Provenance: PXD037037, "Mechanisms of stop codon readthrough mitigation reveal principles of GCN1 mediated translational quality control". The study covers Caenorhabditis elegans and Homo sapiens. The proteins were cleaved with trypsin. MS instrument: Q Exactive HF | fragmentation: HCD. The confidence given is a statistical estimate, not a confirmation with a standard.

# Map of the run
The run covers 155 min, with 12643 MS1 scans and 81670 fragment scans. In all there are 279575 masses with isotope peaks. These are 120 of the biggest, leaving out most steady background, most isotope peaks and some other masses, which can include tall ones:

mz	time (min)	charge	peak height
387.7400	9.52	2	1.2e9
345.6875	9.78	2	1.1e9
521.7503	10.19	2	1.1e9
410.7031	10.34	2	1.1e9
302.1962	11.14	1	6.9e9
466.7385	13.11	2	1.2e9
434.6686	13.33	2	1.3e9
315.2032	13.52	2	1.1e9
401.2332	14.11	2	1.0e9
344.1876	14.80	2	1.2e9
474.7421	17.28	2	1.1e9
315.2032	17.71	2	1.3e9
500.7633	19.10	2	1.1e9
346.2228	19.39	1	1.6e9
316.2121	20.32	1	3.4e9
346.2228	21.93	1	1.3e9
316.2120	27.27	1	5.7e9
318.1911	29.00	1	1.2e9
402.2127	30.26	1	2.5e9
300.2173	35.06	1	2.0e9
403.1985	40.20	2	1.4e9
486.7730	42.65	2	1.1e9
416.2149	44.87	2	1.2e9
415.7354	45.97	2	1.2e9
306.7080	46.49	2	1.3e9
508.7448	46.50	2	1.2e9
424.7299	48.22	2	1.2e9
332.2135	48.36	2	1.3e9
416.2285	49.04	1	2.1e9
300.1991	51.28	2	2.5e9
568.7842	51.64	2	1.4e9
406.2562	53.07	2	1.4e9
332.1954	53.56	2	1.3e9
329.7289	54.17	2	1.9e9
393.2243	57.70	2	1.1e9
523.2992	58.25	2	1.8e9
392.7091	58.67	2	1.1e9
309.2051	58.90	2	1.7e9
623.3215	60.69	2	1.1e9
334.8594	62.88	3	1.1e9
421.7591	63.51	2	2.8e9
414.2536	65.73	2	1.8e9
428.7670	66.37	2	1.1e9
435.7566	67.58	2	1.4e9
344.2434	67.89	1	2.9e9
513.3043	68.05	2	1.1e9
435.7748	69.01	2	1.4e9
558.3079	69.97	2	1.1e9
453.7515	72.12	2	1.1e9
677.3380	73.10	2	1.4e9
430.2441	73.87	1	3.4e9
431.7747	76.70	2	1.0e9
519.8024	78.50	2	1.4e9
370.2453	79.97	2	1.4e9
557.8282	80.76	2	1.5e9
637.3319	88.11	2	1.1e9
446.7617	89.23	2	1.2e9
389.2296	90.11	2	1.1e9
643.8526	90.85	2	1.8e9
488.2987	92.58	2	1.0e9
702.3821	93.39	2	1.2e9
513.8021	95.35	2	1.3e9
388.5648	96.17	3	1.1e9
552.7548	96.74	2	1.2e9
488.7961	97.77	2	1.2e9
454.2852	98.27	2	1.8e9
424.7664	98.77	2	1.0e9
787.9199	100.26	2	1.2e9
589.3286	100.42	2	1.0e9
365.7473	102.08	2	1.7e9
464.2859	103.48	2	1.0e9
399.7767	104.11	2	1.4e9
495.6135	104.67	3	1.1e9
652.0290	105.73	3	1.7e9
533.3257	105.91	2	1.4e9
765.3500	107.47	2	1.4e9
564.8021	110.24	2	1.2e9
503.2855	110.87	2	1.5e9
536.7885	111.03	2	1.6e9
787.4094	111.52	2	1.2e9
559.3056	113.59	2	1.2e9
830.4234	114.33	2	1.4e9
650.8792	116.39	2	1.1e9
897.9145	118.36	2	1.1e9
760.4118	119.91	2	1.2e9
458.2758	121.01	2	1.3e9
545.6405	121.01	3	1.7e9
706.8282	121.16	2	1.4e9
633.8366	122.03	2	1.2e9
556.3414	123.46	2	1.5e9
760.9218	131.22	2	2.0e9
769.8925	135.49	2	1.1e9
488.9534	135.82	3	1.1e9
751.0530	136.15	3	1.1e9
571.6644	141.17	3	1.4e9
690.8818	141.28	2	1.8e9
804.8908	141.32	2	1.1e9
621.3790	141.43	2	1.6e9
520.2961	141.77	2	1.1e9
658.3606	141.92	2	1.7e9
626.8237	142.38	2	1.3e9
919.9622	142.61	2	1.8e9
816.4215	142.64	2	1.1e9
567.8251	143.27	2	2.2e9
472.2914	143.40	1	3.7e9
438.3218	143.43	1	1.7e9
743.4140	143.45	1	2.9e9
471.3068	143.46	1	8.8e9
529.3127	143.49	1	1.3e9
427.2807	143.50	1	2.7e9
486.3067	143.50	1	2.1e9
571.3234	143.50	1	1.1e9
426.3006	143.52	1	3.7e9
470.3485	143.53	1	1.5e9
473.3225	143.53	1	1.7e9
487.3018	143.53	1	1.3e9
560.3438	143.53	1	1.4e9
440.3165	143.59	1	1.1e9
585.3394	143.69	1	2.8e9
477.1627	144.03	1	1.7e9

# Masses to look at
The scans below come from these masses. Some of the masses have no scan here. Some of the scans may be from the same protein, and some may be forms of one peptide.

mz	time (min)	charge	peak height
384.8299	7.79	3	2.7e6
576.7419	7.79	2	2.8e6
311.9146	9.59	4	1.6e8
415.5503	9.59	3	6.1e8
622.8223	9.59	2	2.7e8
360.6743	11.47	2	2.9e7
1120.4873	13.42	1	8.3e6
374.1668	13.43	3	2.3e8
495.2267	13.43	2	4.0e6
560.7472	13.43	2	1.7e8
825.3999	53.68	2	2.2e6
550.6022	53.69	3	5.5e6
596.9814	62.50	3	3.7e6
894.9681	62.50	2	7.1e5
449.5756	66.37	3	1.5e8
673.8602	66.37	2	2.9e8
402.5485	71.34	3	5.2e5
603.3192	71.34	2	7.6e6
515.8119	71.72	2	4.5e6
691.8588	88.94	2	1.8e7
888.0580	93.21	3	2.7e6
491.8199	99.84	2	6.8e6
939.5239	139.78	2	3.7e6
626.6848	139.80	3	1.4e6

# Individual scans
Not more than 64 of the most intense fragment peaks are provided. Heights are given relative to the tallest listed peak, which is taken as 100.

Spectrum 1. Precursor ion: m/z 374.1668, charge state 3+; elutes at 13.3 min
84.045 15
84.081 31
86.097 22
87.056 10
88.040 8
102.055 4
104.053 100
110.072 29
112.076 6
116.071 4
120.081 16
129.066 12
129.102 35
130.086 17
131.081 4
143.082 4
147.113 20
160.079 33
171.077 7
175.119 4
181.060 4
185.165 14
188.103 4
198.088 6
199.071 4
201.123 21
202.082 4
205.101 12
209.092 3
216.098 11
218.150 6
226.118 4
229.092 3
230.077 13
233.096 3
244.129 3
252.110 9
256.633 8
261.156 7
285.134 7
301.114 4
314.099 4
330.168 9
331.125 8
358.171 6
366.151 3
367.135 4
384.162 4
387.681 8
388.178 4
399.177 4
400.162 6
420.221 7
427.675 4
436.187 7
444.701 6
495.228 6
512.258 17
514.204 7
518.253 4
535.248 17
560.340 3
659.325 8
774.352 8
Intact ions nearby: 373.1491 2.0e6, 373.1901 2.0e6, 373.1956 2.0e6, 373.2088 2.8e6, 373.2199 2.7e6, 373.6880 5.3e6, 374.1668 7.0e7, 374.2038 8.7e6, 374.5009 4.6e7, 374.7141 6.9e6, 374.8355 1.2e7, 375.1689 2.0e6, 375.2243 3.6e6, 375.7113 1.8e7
Peak labels:
  104.053 immonium M
  129.102 y1-H2O
  84.081 immonium K-NH3
  110.072 immonium H
  147.113 y1
  512.258 y4
  130.086 y1-NH3
  120.081 immonium F
  230.077 int. ND
  205.101 a2
  216.098 int. TN
  87.056 immonium N
  252.110 int. HN
  330.168 y5^2
  331.125 int. TND
  774.352 y6
  387.681 y6^2
  88.040 immonium D
  659.325 y5
  256.633 y4^2
  261.156 y2
  285.134 int. FH
  436.187 y7-NH3^2
  514.204 int. NDFH
  495.228 y8^2
  358.171 y3-NH3
  400.162 int. DFH
  198.088 int. TN-H2O
  444.701 y7^2
  202.082 int. ND-CO
  399.177 int. FHN
  188.103 y3^2
  131.081 y2^2
  229.092 int. NN
  244.129 y2-NH3
  366.151 int. HNN
  233.096 b2
Plausible peptides:
1. MTNDFHNNK	99%
Protein: Small ribosomal subunit protein eS17 (rps-17, O01692)

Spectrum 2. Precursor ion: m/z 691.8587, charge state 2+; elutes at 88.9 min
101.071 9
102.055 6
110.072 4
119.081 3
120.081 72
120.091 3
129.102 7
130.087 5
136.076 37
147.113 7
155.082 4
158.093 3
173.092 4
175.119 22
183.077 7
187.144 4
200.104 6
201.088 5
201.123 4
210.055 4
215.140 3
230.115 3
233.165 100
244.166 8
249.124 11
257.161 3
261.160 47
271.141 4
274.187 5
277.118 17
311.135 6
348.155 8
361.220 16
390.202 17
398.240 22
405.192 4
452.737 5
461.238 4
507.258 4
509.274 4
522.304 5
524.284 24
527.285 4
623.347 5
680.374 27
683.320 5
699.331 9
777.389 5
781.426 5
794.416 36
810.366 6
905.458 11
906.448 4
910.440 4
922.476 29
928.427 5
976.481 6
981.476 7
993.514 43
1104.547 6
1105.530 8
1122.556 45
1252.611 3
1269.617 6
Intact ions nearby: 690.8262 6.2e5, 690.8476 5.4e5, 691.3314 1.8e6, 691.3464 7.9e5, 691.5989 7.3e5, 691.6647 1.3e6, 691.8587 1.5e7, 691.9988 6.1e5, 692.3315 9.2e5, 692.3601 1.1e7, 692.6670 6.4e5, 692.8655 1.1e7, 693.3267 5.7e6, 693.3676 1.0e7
Peak labels:
  233.165 a2
  120.081 immonium F
  261.160 b2
  1122.556 y10
  993.514 y9
  136.076 immonium Y
  794.416 y7
  922.476 y8
  680.374 y6
  524.284 y4
  175.119 y1
  277.118 int. FE
  390.202 b3
  361.220 y3
  249.124 int. FE-CO
  101.071 immonium Q
  348.155 int. FEA
  1105.530 y10-NH3
  183.077 int. EA-H2O
  1104.547 y10-H2O
  976.481 y9-NH3
  1269.617 y11
  200.104 int. AQ
  102.055 immonium E
  623.347 y5
  201.088 int. EA
  452.737 y8-H2O^2
  274.187 y2
  777.389 y7-NH3
  507.258 y4-NH3
  271.141 int. NGV
  461.238 b4
  173.092 int. EA-CO
  257.161 y2-NH3
  158.093 y1-NH3
Plausible peptides:
1. LFEAQNGVYSVR	99%
Protein: ER membrane protein complex subunit 10 (CELE_Y43F8C.7, Q9XWP1)

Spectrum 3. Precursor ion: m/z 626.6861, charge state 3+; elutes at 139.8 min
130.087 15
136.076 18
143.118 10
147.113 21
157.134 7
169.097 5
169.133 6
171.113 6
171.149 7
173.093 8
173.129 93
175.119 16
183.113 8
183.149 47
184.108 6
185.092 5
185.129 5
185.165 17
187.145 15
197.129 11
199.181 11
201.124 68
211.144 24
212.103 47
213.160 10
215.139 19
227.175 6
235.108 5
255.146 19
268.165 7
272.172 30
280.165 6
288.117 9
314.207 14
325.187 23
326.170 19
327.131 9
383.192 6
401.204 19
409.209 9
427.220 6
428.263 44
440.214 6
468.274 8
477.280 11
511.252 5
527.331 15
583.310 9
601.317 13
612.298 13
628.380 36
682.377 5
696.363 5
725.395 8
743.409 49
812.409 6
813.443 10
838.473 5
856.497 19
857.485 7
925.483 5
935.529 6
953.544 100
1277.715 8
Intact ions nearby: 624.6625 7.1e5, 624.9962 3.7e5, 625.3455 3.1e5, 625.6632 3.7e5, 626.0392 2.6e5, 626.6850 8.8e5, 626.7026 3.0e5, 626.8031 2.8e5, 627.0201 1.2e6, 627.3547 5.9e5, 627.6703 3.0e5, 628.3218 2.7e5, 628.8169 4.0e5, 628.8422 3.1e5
Peak labels:
  953.544 y9
  173.129 a2
  201.124 b2
  743.409 y7
  183.149 int. LP-CO
  212.103 int. PN
  428.263 y4
  628.380 y6
  272.172 y2
  211.144 int. LP
  325.187 int. PNL
  255.146 y2-NH3
  326.170 int. PID
  401.204 int. ITAD
  215.139 int. IT
  856.497 y8
  185.165 int. VI-CO
  175.119 y1
  187.145 int. IT-CO
  527.331 y5
  314.207 b3
  601.317 b6
  477.280 y9^2
  197.129 int. VP
  213.160 int. VI
  288.117 int. TAD
  583.310 b6-H2O
  327.131 int. DPN
  725.395 y7-H2O
  173.093 int. TA
  183.113 b2-H2O
  1277.715 y12
  468.274 b5-H2O
  427.220 int. PIDT
  812.409 b8
  184.108 int. PN-CO
  935.529 y9-H2O
  169.133 int. VP-CO
  440.214 int. DPNL
  838.473 y8-H2O
Plausible peptides:
1. TVITADPNLPIDTVGVPR	99%
Protein: DNA-directed RNA polymerase II subunit RPB1 (ama-1, P16356)

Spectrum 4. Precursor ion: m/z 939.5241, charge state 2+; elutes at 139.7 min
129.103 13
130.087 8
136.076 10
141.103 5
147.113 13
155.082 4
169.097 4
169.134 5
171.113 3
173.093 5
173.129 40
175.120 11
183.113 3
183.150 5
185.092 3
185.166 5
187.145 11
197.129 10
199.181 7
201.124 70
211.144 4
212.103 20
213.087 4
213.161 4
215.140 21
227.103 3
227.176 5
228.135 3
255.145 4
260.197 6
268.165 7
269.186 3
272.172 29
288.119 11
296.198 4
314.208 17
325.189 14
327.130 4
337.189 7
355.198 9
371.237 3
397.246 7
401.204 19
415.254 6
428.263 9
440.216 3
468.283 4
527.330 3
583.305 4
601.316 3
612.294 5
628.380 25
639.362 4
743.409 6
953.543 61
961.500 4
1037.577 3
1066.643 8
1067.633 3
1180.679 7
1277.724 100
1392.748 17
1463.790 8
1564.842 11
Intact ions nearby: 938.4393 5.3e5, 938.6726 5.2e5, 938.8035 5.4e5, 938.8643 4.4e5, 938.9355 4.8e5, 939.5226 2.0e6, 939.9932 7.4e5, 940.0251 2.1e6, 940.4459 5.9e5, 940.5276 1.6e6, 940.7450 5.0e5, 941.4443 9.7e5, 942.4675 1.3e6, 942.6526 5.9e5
The same neutral mass as scan 3, at another charge and at about the same time. Recurring here: that scan's y1, y2, y4, y5, y6, y7, y9 and y12.
Peak labels:
  1277.724 y12
  201.124 b2
  953.543 y9
  173.129 a2
  272.172 y2
  628.380 y6
  215.140 int. IT
  212.103 int. PN
  401.204 int. ITAD
  314.208 b3
  1392.748 y13
  325.189 int. PNL
  1564.842 y15
  175.120 y1
  187.145 int. IT-CO
  288.119 int. TAD
  197.129 int. VP
  428.263 y4
  1463.790 y14
  397.246 b4-H2O
  1180.679 y11
  415.254 b4
  743.409 y7
  183.150 int. LP-CO
  169.134 int. VP-CO
  173.093 int. TA
  185.166 int. VI-CO
  255.145 y2-NH3
  296.198 b3-H2O
  211.144 int. LP
  213.161 int. VI
  468.283 b5-H2O
  327.130 int. DPN
  583.305 b6-H2O
  155.082 int. TA-H2O
  639.362 y12^2
  213.087 int. DP
  601.316 b6
  183.113 b2-H2O
  185.092 int. DP-CO
  228.135 int. NL
  527.330 y5
  440.216 int. DPNL
  371.237 y3
Plausible peptides:
1. TVITADPNLPIDTVGVPR	99%
Protein: DNA-directed RNA polymerase II subunit RPB1 (ama-1, P16356)

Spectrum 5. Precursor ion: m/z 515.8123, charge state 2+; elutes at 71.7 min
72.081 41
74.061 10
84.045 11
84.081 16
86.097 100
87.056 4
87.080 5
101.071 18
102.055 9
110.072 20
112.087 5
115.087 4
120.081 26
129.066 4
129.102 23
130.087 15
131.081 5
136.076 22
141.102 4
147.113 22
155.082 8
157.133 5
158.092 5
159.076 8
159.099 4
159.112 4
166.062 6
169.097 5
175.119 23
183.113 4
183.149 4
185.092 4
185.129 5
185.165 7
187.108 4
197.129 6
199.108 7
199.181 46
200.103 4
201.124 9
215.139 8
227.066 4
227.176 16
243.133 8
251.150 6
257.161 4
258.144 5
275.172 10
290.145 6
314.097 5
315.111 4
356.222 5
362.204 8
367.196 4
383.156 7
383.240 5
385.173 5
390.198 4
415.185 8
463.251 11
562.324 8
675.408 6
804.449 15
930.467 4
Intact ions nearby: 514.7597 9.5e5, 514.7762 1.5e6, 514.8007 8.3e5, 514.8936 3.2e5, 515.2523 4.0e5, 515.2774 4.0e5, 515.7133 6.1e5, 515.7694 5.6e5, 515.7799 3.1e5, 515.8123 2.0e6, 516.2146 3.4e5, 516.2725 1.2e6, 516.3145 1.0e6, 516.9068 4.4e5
Peak labels:
  86.097 immonium L/I
  199.181 a2
  72.081 immonium V
  129.102 y1-H2O
  147.113 y1
  101.071 immonium Q
  84.081 immonium K-NH3
  227.176 b2
  804.449 y7
  130.087 y1-NH3
  84.045 immonium E-H2O
  463.251 y4
  74.061 immonium T
  275.172 y2
  201.124 int. VT
  102.055 immonium E
  243.133 int. IE
  362.204 y3
  215.139 int. IE-CO
  562.324 y5
  675.408 y6
  258.144 y2-NH3
  356.222 b3
  183.113 int. VT-H2O
  257.161 y2-H2O
Plausible peptides:
1. IIEIVTSQK	99%
Protein: Argonaute protein hrde-1 (hrde-1, Q09249)

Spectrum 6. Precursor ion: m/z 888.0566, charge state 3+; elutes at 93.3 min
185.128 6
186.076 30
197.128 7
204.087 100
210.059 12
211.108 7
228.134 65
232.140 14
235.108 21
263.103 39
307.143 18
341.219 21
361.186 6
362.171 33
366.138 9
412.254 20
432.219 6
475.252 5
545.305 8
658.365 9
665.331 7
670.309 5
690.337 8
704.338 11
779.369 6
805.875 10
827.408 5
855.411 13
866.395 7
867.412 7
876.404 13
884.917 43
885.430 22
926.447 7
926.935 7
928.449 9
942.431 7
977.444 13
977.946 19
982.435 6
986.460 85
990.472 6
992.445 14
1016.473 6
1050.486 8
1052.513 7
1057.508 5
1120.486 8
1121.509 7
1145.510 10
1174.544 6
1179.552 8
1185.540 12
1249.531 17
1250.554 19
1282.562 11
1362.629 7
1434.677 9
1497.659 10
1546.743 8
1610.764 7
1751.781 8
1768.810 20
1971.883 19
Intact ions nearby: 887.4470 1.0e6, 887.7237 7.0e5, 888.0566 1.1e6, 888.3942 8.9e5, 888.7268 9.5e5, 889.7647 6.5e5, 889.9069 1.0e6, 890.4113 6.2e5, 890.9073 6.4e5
Peak labels:
  204.087 HexNAc oxonium
  986.460 Y1^2
  228.134 int. LN
  884.917 Y0^2
  263.103 b2
  362.171 b3
  186.076 HexNAc-H2O oxonium
  235.108 a2
  1768.810 Y0
  1971.883 Y1
  307.143 y2
  704.338 y12^2
  366.138 HexHexNAc oxonium
  690.337 b6
  942.431 y8
  665.331 y6
  779.369 y7
  990.472 b8
  827.408 b7
  475.252 b4
Plausible peptides:
1. DFVLNTHYN[Glycan:HexNAc2Hex3]GTSLC[Carbamidomethyl]K as its M+1 isotope	90%
Protein: Ground-like domain-containing protein (grd-3, Q9TYW7)

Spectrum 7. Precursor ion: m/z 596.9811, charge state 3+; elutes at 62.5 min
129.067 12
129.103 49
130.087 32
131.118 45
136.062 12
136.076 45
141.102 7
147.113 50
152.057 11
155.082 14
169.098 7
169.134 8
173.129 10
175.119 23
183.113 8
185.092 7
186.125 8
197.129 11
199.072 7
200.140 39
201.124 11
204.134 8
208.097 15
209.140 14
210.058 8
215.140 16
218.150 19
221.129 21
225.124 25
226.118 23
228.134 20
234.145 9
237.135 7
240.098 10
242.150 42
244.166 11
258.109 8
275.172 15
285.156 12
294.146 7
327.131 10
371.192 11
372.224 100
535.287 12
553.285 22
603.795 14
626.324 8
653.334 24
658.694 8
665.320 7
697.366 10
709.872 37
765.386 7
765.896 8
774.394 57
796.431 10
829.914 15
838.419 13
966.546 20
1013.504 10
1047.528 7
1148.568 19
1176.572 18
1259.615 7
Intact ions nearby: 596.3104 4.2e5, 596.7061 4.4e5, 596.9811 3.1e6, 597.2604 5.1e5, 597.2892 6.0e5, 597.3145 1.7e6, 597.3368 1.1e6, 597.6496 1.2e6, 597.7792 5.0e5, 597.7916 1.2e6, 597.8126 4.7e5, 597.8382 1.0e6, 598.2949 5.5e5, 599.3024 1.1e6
Peak labels:
  372.224 y4
  774.394 y14^2
  147.113 y1
  129.103 y1-H2O
  136.076 immonium Y
  242.150 b2
  200.140 y2-H2O
  709.872 y13^2
  130.087 y1-NH3
  225.124 b2-NH3
  653.334 y12^2
  226.118 int. PGA
  218.150 y2
  275.172 y3
  829.914 y15-NH3^2
  155.082 int. PG
  603.795 y11^2
  838.419 y15^2
  535.287 y5
  129.067 int. GA
  371.192 b3
  201.124 y2-NH3
  240.098 int. QE-H2O
  258.109 int. QE
  765.386 y14-H2O^2
Plausible peptides:
1. LQELVNRGDTQYPGAK	99%
Protein: DNA-directed RNA polymerase II subunit RPB1 (ama-1, P16356)

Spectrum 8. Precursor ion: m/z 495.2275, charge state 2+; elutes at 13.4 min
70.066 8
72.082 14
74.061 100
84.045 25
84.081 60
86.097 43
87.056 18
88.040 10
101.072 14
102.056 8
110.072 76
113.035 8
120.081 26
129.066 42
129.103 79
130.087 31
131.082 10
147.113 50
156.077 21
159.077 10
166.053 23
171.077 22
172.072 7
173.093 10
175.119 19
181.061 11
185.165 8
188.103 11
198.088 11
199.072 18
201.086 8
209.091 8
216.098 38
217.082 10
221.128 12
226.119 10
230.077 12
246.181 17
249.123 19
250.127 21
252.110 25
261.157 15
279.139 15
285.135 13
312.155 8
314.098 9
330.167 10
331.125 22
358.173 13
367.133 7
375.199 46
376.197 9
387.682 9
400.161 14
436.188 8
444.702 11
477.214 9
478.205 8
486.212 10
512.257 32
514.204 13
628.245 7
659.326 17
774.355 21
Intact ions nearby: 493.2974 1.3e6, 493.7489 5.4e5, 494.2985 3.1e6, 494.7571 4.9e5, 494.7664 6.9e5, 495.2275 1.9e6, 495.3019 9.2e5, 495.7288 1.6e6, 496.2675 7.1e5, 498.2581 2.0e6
Relative to scan 1, this peptide measures about 131.04 Da lighter. The two peak together, so the shorter may have broken off the longer in the ion source. Shared peaks include that scan's y1, y2, y4, y5, y5^2, y6, y6^2 and y7^2.
Peak labels:
  74.061 a1
  129.103 y1-H2O
  110.072 immonium H
  84.081 immonium K-NH3
  147.113 y1
  375.199 y3
  216.098 b2
  512.257 y4
  130.087 y1-NH3
  120.081 immonium F
  252.110 int. HN
  331.125 b3
  774.355 y6
  87.056 immonium N
  199.072 b2-NH3
  659.326 y5
  261.157 y2
  400.161 int. DFH
  285.135 int. FH
  358.173 y3-NH3
  514.204 int. NDFH
  230.077 int. ND
  198.088 b2-H2O
  444.702 y7^2
  188.103 a2
  88.040 immonium D
  330.167 y5^2
  314.098 b3-NH3
  387.682 y6^2
  436.188 y7-NH3^2
Plausible peptides:
1. TNDFHNNK	99%
Protein: Small ribosomal subunit protein eS17 (rps-17, O01692)

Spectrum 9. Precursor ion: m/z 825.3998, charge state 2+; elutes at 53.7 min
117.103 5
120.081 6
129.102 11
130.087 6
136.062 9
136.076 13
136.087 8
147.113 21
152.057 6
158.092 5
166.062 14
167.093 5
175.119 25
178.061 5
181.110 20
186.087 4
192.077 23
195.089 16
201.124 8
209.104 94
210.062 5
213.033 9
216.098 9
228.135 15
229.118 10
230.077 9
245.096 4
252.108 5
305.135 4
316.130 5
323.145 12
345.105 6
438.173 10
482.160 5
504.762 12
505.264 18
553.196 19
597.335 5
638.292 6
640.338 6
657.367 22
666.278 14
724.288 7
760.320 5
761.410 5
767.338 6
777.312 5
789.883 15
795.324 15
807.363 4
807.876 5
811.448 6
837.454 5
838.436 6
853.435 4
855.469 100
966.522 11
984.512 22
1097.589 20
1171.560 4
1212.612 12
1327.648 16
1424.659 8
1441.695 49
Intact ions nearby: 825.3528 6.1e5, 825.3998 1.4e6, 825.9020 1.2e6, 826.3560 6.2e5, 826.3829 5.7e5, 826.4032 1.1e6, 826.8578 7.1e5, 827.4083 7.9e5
Peak labels:
  855.469 y8
  209.104 b2
  1441.695 y13
  175.119 y1
  657.367 y6
  984.512 y9
  181.110 a2
  1097.589 y10
  553.196 b5
  1327.648 y12
  789.883 y14^2
  795.324 b7
  666.278 b6
  1212.612 y11
  323.145 b3
  438.173 b4
  229.118 int. DL
  216.098 int. NT
  230.077 int. ND
  201.124 int. DL-CO
  1424.659 y13-NH3
  640.338 y6-NH3
  345.105 int. NDD
  638.292 a6
  838.436 y8-NH3
  158.092 y1-NH3
  252.108 int. HN
  482.160 int. HNDD
  837.454 y8-H2O
  777.312 b7-H2O
  305.135 b3-H2O
Plausible peptides:
1. AHNDDLEPTPGNTLR	99%
Protein: DNA-directed RNA polymerase II subunit RPB1 (ama-1, P16356)

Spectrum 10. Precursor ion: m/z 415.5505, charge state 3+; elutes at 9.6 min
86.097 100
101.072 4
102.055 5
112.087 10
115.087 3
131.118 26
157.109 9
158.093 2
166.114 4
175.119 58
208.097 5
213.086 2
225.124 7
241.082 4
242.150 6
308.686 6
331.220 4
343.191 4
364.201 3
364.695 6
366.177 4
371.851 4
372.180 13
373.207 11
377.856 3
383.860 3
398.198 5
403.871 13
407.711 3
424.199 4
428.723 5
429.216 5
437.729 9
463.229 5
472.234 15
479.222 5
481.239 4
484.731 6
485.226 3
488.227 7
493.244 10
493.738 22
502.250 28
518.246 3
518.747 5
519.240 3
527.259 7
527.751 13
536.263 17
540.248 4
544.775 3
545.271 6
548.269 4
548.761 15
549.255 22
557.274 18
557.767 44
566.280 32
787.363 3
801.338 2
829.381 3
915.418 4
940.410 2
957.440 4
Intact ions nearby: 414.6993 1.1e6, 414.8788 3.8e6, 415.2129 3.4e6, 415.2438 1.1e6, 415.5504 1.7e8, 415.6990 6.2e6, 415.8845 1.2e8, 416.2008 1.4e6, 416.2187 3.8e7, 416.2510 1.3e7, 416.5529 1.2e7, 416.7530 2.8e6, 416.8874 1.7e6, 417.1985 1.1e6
Peak labels:
  86.097 immonium L/I
  175.119 y1
  557.767 y8-NH3^2
  566.280 y8^2
  502.250 y7^2
  493.738 y7-NH3^2
  557.274 y8-H2O^2
  373.207 y5^2
  493.244 y7-H2O^2
  112.087 immonium R-NH3
  437.729 y6^2
  157.109 y1-H2O
  225.124 b2-NH3
  364.695 y5-NH3^2
  308.686 y4^2
  242.150 b2
  102.055 immonium E
  429.216 y6-NH3^2
  428.723 y6-H2O^2
  331.220 y2
  166.114 y2^2
  101.072 immonium Q
  377.856 y8^3
  364.201 y5-H2O^2
  158.093 y1-NH3
Plausible peptides:
1. LQEEERERR	99%
Protein: Small ribosomal subunit protein eS17 (rps-17, O01692) (or a close relative)

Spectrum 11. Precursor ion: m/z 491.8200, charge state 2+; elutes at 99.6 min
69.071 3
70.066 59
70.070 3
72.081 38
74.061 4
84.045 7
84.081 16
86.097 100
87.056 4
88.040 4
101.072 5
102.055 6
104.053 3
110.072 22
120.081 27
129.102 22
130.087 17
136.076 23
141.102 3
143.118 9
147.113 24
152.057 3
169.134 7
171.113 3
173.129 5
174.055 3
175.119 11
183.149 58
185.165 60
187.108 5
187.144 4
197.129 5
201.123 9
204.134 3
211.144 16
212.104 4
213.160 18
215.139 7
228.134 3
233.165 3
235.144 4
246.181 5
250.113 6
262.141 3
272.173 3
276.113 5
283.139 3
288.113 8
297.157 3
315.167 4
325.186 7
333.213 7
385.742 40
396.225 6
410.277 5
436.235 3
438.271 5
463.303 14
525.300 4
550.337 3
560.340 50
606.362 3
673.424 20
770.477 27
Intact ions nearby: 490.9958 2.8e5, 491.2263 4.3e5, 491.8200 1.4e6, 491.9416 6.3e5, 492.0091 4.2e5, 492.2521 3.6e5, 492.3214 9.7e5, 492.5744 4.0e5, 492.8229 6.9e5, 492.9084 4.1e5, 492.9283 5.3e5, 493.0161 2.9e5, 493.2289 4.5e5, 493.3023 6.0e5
Peak labels:
  86.097 immonium L/I
  185.165 a2
  70.066 immonium P
  183.149 int. PI-CO
  560.340 y6
  385.742 y8^2
  72.081 immonium V
  770.477 y8
  147.113 y1
  129.102 y1-H2O
  673.424 y7
  213.160 b2
  130.087 y1-NH3
  84.081 immonium K-NH3
  211.144 int. PI
  143.118 int. IG-CO
  201.123 int. LS
  325.186 int. PIGG
  333.213 y3
  169.134 int. VP-CO
  197.129 int. VP
  173.129 int. LS-CO
  187.108 int. SV
  438.271 int. PIGGL
  246.181 y2
  525.300 int. PIGGLS
  315.167 int. GGLS
  171.113 int. IG
  228.134 int. IGG
Plausible peptides:
1. IVPIGGLSVK	90%
Protein: UDP-glucuronosyltransferase (ugt-21, A0A061AKV1)

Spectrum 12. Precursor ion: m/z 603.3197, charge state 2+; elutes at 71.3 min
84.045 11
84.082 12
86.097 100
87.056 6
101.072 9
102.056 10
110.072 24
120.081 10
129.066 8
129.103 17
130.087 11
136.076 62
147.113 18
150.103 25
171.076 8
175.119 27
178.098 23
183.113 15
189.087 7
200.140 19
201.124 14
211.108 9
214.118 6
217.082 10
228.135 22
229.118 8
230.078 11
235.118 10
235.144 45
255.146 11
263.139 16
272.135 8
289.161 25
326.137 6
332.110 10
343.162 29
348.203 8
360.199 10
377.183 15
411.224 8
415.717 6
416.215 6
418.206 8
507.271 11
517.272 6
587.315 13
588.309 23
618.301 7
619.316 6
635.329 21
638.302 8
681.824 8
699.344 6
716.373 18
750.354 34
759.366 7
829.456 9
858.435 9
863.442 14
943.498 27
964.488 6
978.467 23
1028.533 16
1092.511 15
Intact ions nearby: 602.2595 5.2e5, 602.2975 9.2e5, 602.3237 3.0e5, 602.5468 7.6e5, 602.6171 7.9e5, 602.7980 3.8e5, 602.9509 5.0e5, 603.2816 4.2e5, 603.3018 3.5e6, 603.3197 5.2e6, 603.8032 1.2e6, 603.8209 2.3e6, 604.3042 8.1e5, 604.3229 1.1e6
Peak labels:
  86.097 immonium L/I
  136.076 immonium Y
  235.144 a2
  175.119 y1
  943.498 y8
  289.161 y2
  588.309 y5
  716.373 y6
  263.139 b2
  377.183 b3
  84.045 immonium E-H2O
  102.056 immonium E
  101.072 immonium Q
  829.456 y7
  418.206 y3
  272.135 y2-NH3
  517.272 y4
  87.056 immonium N
  699.344 y6-NH3
Plausible peptides:
1. YVNLQAVENR	99%
Protein: Argonaute protein hrde-1 (hrde-1, Q09249)
Probably co-isolated: INDIDQFANR (2+), giving b2 228.135, b3 343.162, y3 360.199, y4 507.271, y5 635.329, y6 750.354, y7 863.442, y8 978.467, y9 1092.511

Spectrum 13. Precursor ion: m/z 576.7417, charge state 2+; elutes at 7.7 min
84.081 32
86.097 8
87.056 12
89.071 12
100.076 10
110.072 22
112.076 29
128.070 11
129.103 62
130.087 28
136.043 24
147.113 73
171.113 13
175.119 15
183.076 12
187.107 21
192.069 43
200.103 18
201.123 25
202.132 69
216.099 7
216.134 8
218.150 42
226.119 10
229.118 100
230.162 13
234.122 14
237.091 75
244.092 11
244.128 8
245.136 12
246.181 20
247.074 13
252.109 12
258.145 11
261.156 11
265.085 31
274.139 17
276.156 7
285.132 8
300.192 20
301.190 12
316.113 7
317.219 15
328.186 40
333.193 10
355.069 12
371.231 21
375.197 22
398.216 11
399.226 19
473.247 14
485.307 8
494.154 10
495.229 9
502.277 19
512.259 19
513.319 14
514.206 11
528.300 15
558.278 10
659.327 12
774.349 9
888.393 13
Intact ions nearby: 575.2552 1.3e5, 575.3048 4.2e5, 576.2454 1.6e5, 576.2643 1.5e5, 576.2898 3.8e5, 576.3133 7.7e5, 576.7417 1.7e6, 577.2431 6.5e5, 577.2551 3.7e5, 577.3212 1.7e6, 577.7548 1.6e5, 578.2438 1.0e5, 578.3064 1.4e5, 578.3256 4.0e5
Compared with scan 1, the neutral mass is about 31.99 Da heavier. Recurring here: that scan's y1, y2, y4, y5, y6 and y8^2. Shifted by that mass: that scan's b2 to 265.085.
Peak labels:
  237.091 a2
  147.113 y1
  129.103 y1-H2O
  84.081 immonium K-NH3
  265.085 b2
  130.087 y1-NH3
  136.043 a1
  110.072 immonium H
  375.197 y3
  512.259 y4
  888.393 y7
  247.074 b2-H2O
  659.327 y5
  87.056 immonium N
  514.206 int. NDFH
  261.156 y2
  494.154 b4
  495.229 y8^2
  774.349 y6
  244.128 y2-NH3
Plausible peptides:
1. M[Dioxidation]TNDFHNNK	90%
Protein: Small ribosomal subunit protein eS17 (rps-17, O01692)

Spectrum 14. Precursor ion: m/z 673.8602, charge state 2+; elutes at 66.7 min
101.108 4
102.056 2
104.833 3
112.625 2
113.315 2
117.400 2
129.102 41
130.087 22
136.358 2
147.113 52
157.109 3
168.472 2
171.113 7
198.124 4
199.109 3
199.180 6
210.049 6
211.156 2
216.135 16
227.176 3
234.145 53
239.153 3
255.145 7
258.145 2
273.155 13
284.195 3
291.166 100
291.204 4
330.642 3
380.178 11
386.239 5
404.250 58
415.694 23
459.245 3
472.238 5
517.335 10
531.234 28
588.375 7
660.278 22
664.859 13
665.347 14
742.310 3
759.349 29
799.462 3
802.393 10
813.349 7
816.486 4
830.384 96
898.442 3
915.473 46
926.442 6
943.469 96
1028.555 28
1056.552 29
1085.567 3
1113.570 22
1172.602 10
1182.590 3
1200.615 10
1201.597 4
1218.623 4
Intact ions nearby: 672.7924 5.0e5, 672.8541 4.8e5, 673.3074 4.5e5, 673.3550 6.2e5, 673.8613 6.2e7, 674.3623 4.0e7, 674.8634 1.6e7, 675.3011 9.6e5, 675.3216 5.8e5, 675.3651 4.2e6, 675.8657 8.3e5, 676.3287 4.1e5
Peak labels:
  291.166 y3
  830.384 b7
  943.469 b8
  404.250 y4
  234.145 y2
  147.113 y1
  915.473 a8
  129.102 y1-H2O
  759.349 b6
  1056.552 b9
  531.234 b4
  1028.555 a9
  415.694 b7^2
  130.087 y1-NH3
  1113.570 b10
  660.278 b5
  216.135 y2-H2O
  665.347 parent-NH3^2
  273.155 y3-H2O
  664.859 parent-H2O^2
  380.178 b6^2
  1200.615 b11
  802.393 a7
  517.335 y5
  1172.602 y11-H2O
  171.113 int. VA
  588.375 y6
  813.349 b7-NH3
  199.180 int. II-CO
  926.442 b8-NH3
  472.238 b8^2
  386.239 y4-H2O
  816.486 y8
  101.108 immonium K
  799.462 y8-NH3
  227.176 int. II
  284.195 int. VAI
  1182.590 b11-H2O
  742.310 b6-NH3
  239.153 b2-NH3
  102.056 immonium E
  258.145 int. IGS
Plausible peptides:
1. RVC[Carbamidomethyl]DEVAIIGSK	99%
Protein: Small ribosomal subunit protein eS17 (rps-17, O01692)

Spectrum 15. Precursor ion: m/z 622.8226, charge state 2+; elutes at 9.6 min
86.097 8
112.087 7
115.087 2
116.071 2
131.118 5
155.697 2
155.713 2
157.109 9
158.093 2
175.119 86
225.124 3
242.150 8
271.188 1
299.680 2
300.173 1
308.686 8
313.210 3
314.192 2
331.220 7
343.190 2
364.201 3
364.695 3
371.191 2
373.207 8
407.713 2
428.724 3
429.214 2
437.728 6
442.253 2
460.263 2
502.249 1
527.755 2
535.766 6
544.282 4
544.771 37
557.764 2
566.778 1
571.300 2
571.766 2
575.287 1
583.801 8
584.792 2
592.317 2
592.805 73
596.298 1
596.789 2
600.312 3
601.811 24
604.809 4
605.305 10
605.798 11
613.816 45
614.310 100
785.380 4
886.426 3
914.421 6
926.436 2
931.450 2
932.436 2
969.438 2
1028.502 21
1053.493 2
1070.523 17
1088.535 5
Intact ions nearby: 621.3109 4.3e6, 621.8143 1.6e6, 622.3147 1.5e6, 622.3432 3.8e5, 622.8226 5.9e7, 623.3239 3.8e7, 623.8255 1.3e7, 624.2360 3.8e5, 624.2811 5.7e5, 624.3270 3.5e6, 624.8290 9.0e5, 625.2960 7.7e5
Same neutral mass as scan 10, in a different charge state and at about the same time. Shared peaks include that scan's b2, y1, y2, y4^2, y5^2, y6^2 and y7^2.
Peak labels:
  614.310 parent-NH3^2
  175.119 y1
  613.816 parent-H2O^2
  1070.523 b8
  157.109 y1-H2O
  308.686 y4^2
  373.207 y5^2
  242.150 b2
  86.097 immonium L/I
  112.087 immonium R-NH3
  331.220 y2
  914.421 b7
  437.728 y6^2
  535.766 b8^2
  785.380 b6
  886.426 a7
  364.201 y5-H2O^2
  364.695 y5-NH3^2
  225.124 b2-NH3
  313.210 y2-H2O
  428.724 y6-H2O^2
  429.214 y6-NH3^2
  442.253 y3-H2O
  158.093 y1-NH3
  557.764 y8-NH3^2
  371.191 b3
  314.192 y2-NH3
  1053.493 b8-NH3
  299.680 y4-H2O^2
  460.263 y3
  300.173 y4-NH3^2
  502.249 y7^2
Plausible peptides:
1. LQEEERERR	99%
Protein: Small ribosomal subunit protein eS17 (rps-17, O01692) (or a close relative)

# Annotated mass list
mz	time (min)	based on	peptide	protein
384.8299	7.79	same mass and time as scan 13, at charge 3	M[Dioxidation]TNDFHNNK	rps-17
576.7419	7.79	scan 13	M[Dioxidation]TNDFHNNK	rps-17
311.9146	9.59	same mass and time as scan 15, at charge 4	LQEEERERR	rps-17 (or a close relative)
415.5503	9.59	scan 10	LQEEERERR	rps-17 (or a close relative)
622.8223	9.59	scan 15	LQEEERERR	rps-17 (or a close relative)
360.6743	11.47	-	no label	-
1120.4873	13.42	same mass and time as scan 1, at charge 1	MTNDFHNNK	rps-17
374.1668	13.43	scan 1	MTNDFHNNK	rps-17
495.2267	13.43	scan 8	TNDFHNNK	rps-17
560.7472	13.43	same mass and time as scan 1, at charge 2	MTNDFHNNK	rps-17
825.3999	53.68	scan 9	AHNDDLEPTPGNTLR	ama-1
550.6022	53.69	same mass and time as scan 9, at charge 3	AHNDDLEPTPGNTLR	ama-1
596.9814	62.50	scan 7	LQELVNRGDTQYPGAK	ama-1
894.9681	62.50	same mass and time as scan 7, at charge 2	LQELVNRGDTQYPGAK	ama-1
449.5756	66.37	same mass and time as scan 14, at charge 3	RVC[Carbamidomethyl]DEVAIIGSK	rps-17
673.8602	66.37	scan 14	RVC[Carbamidomethyl]DEVAIIGSK	rps-17
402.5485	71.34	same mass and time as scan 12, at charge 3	YVNLQAVENR	hrde-1
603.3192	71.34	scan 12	YVNLQAVENR	hrde-1
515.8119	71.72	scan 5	IIEIVTSQK	hrde-1
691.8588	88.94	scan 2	LFEAQNGVYSVR	ER membrane protein complex subunit 10 (Q9XWP1)
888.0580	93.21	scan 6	DFVLNTHYN[Glycan:HexNAc2Hex3]GTSLC[Carbamidomethyl]K as its M+1 isotope	grd-3
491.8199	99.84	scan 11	IVPIGGLSVK	ugt-21
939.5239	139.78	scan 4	TVITADPNLPIDTVGVPR	ama-1
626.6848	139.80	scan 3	TVITADPNLPIDTVGVPR	ama-1

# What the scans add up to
- Scans 1, 8, 10, 13, 14 and 15: 4 peptides of Small ribosomal subunit protein eS17 (rps-17, O01692). These scans cover residues 24-44 and 73-81 of its 130 residues. 1 of the peptides could also come from a close relative.
- Scans 3, 4, 7 and 9: 3 peptides of DNA-directed RNA polymerase II subunit RPB1 (ama-1, P16356). These scans cover residues 359-376, 396-411 and 714-728 of its 1856 residues.
- Scans 5 and 12: 2 peptides of Argonaute protein hrde-1 (hrde-1, Q09249). These scans cover residues 218-226 and 982-991 of its 1032 residues.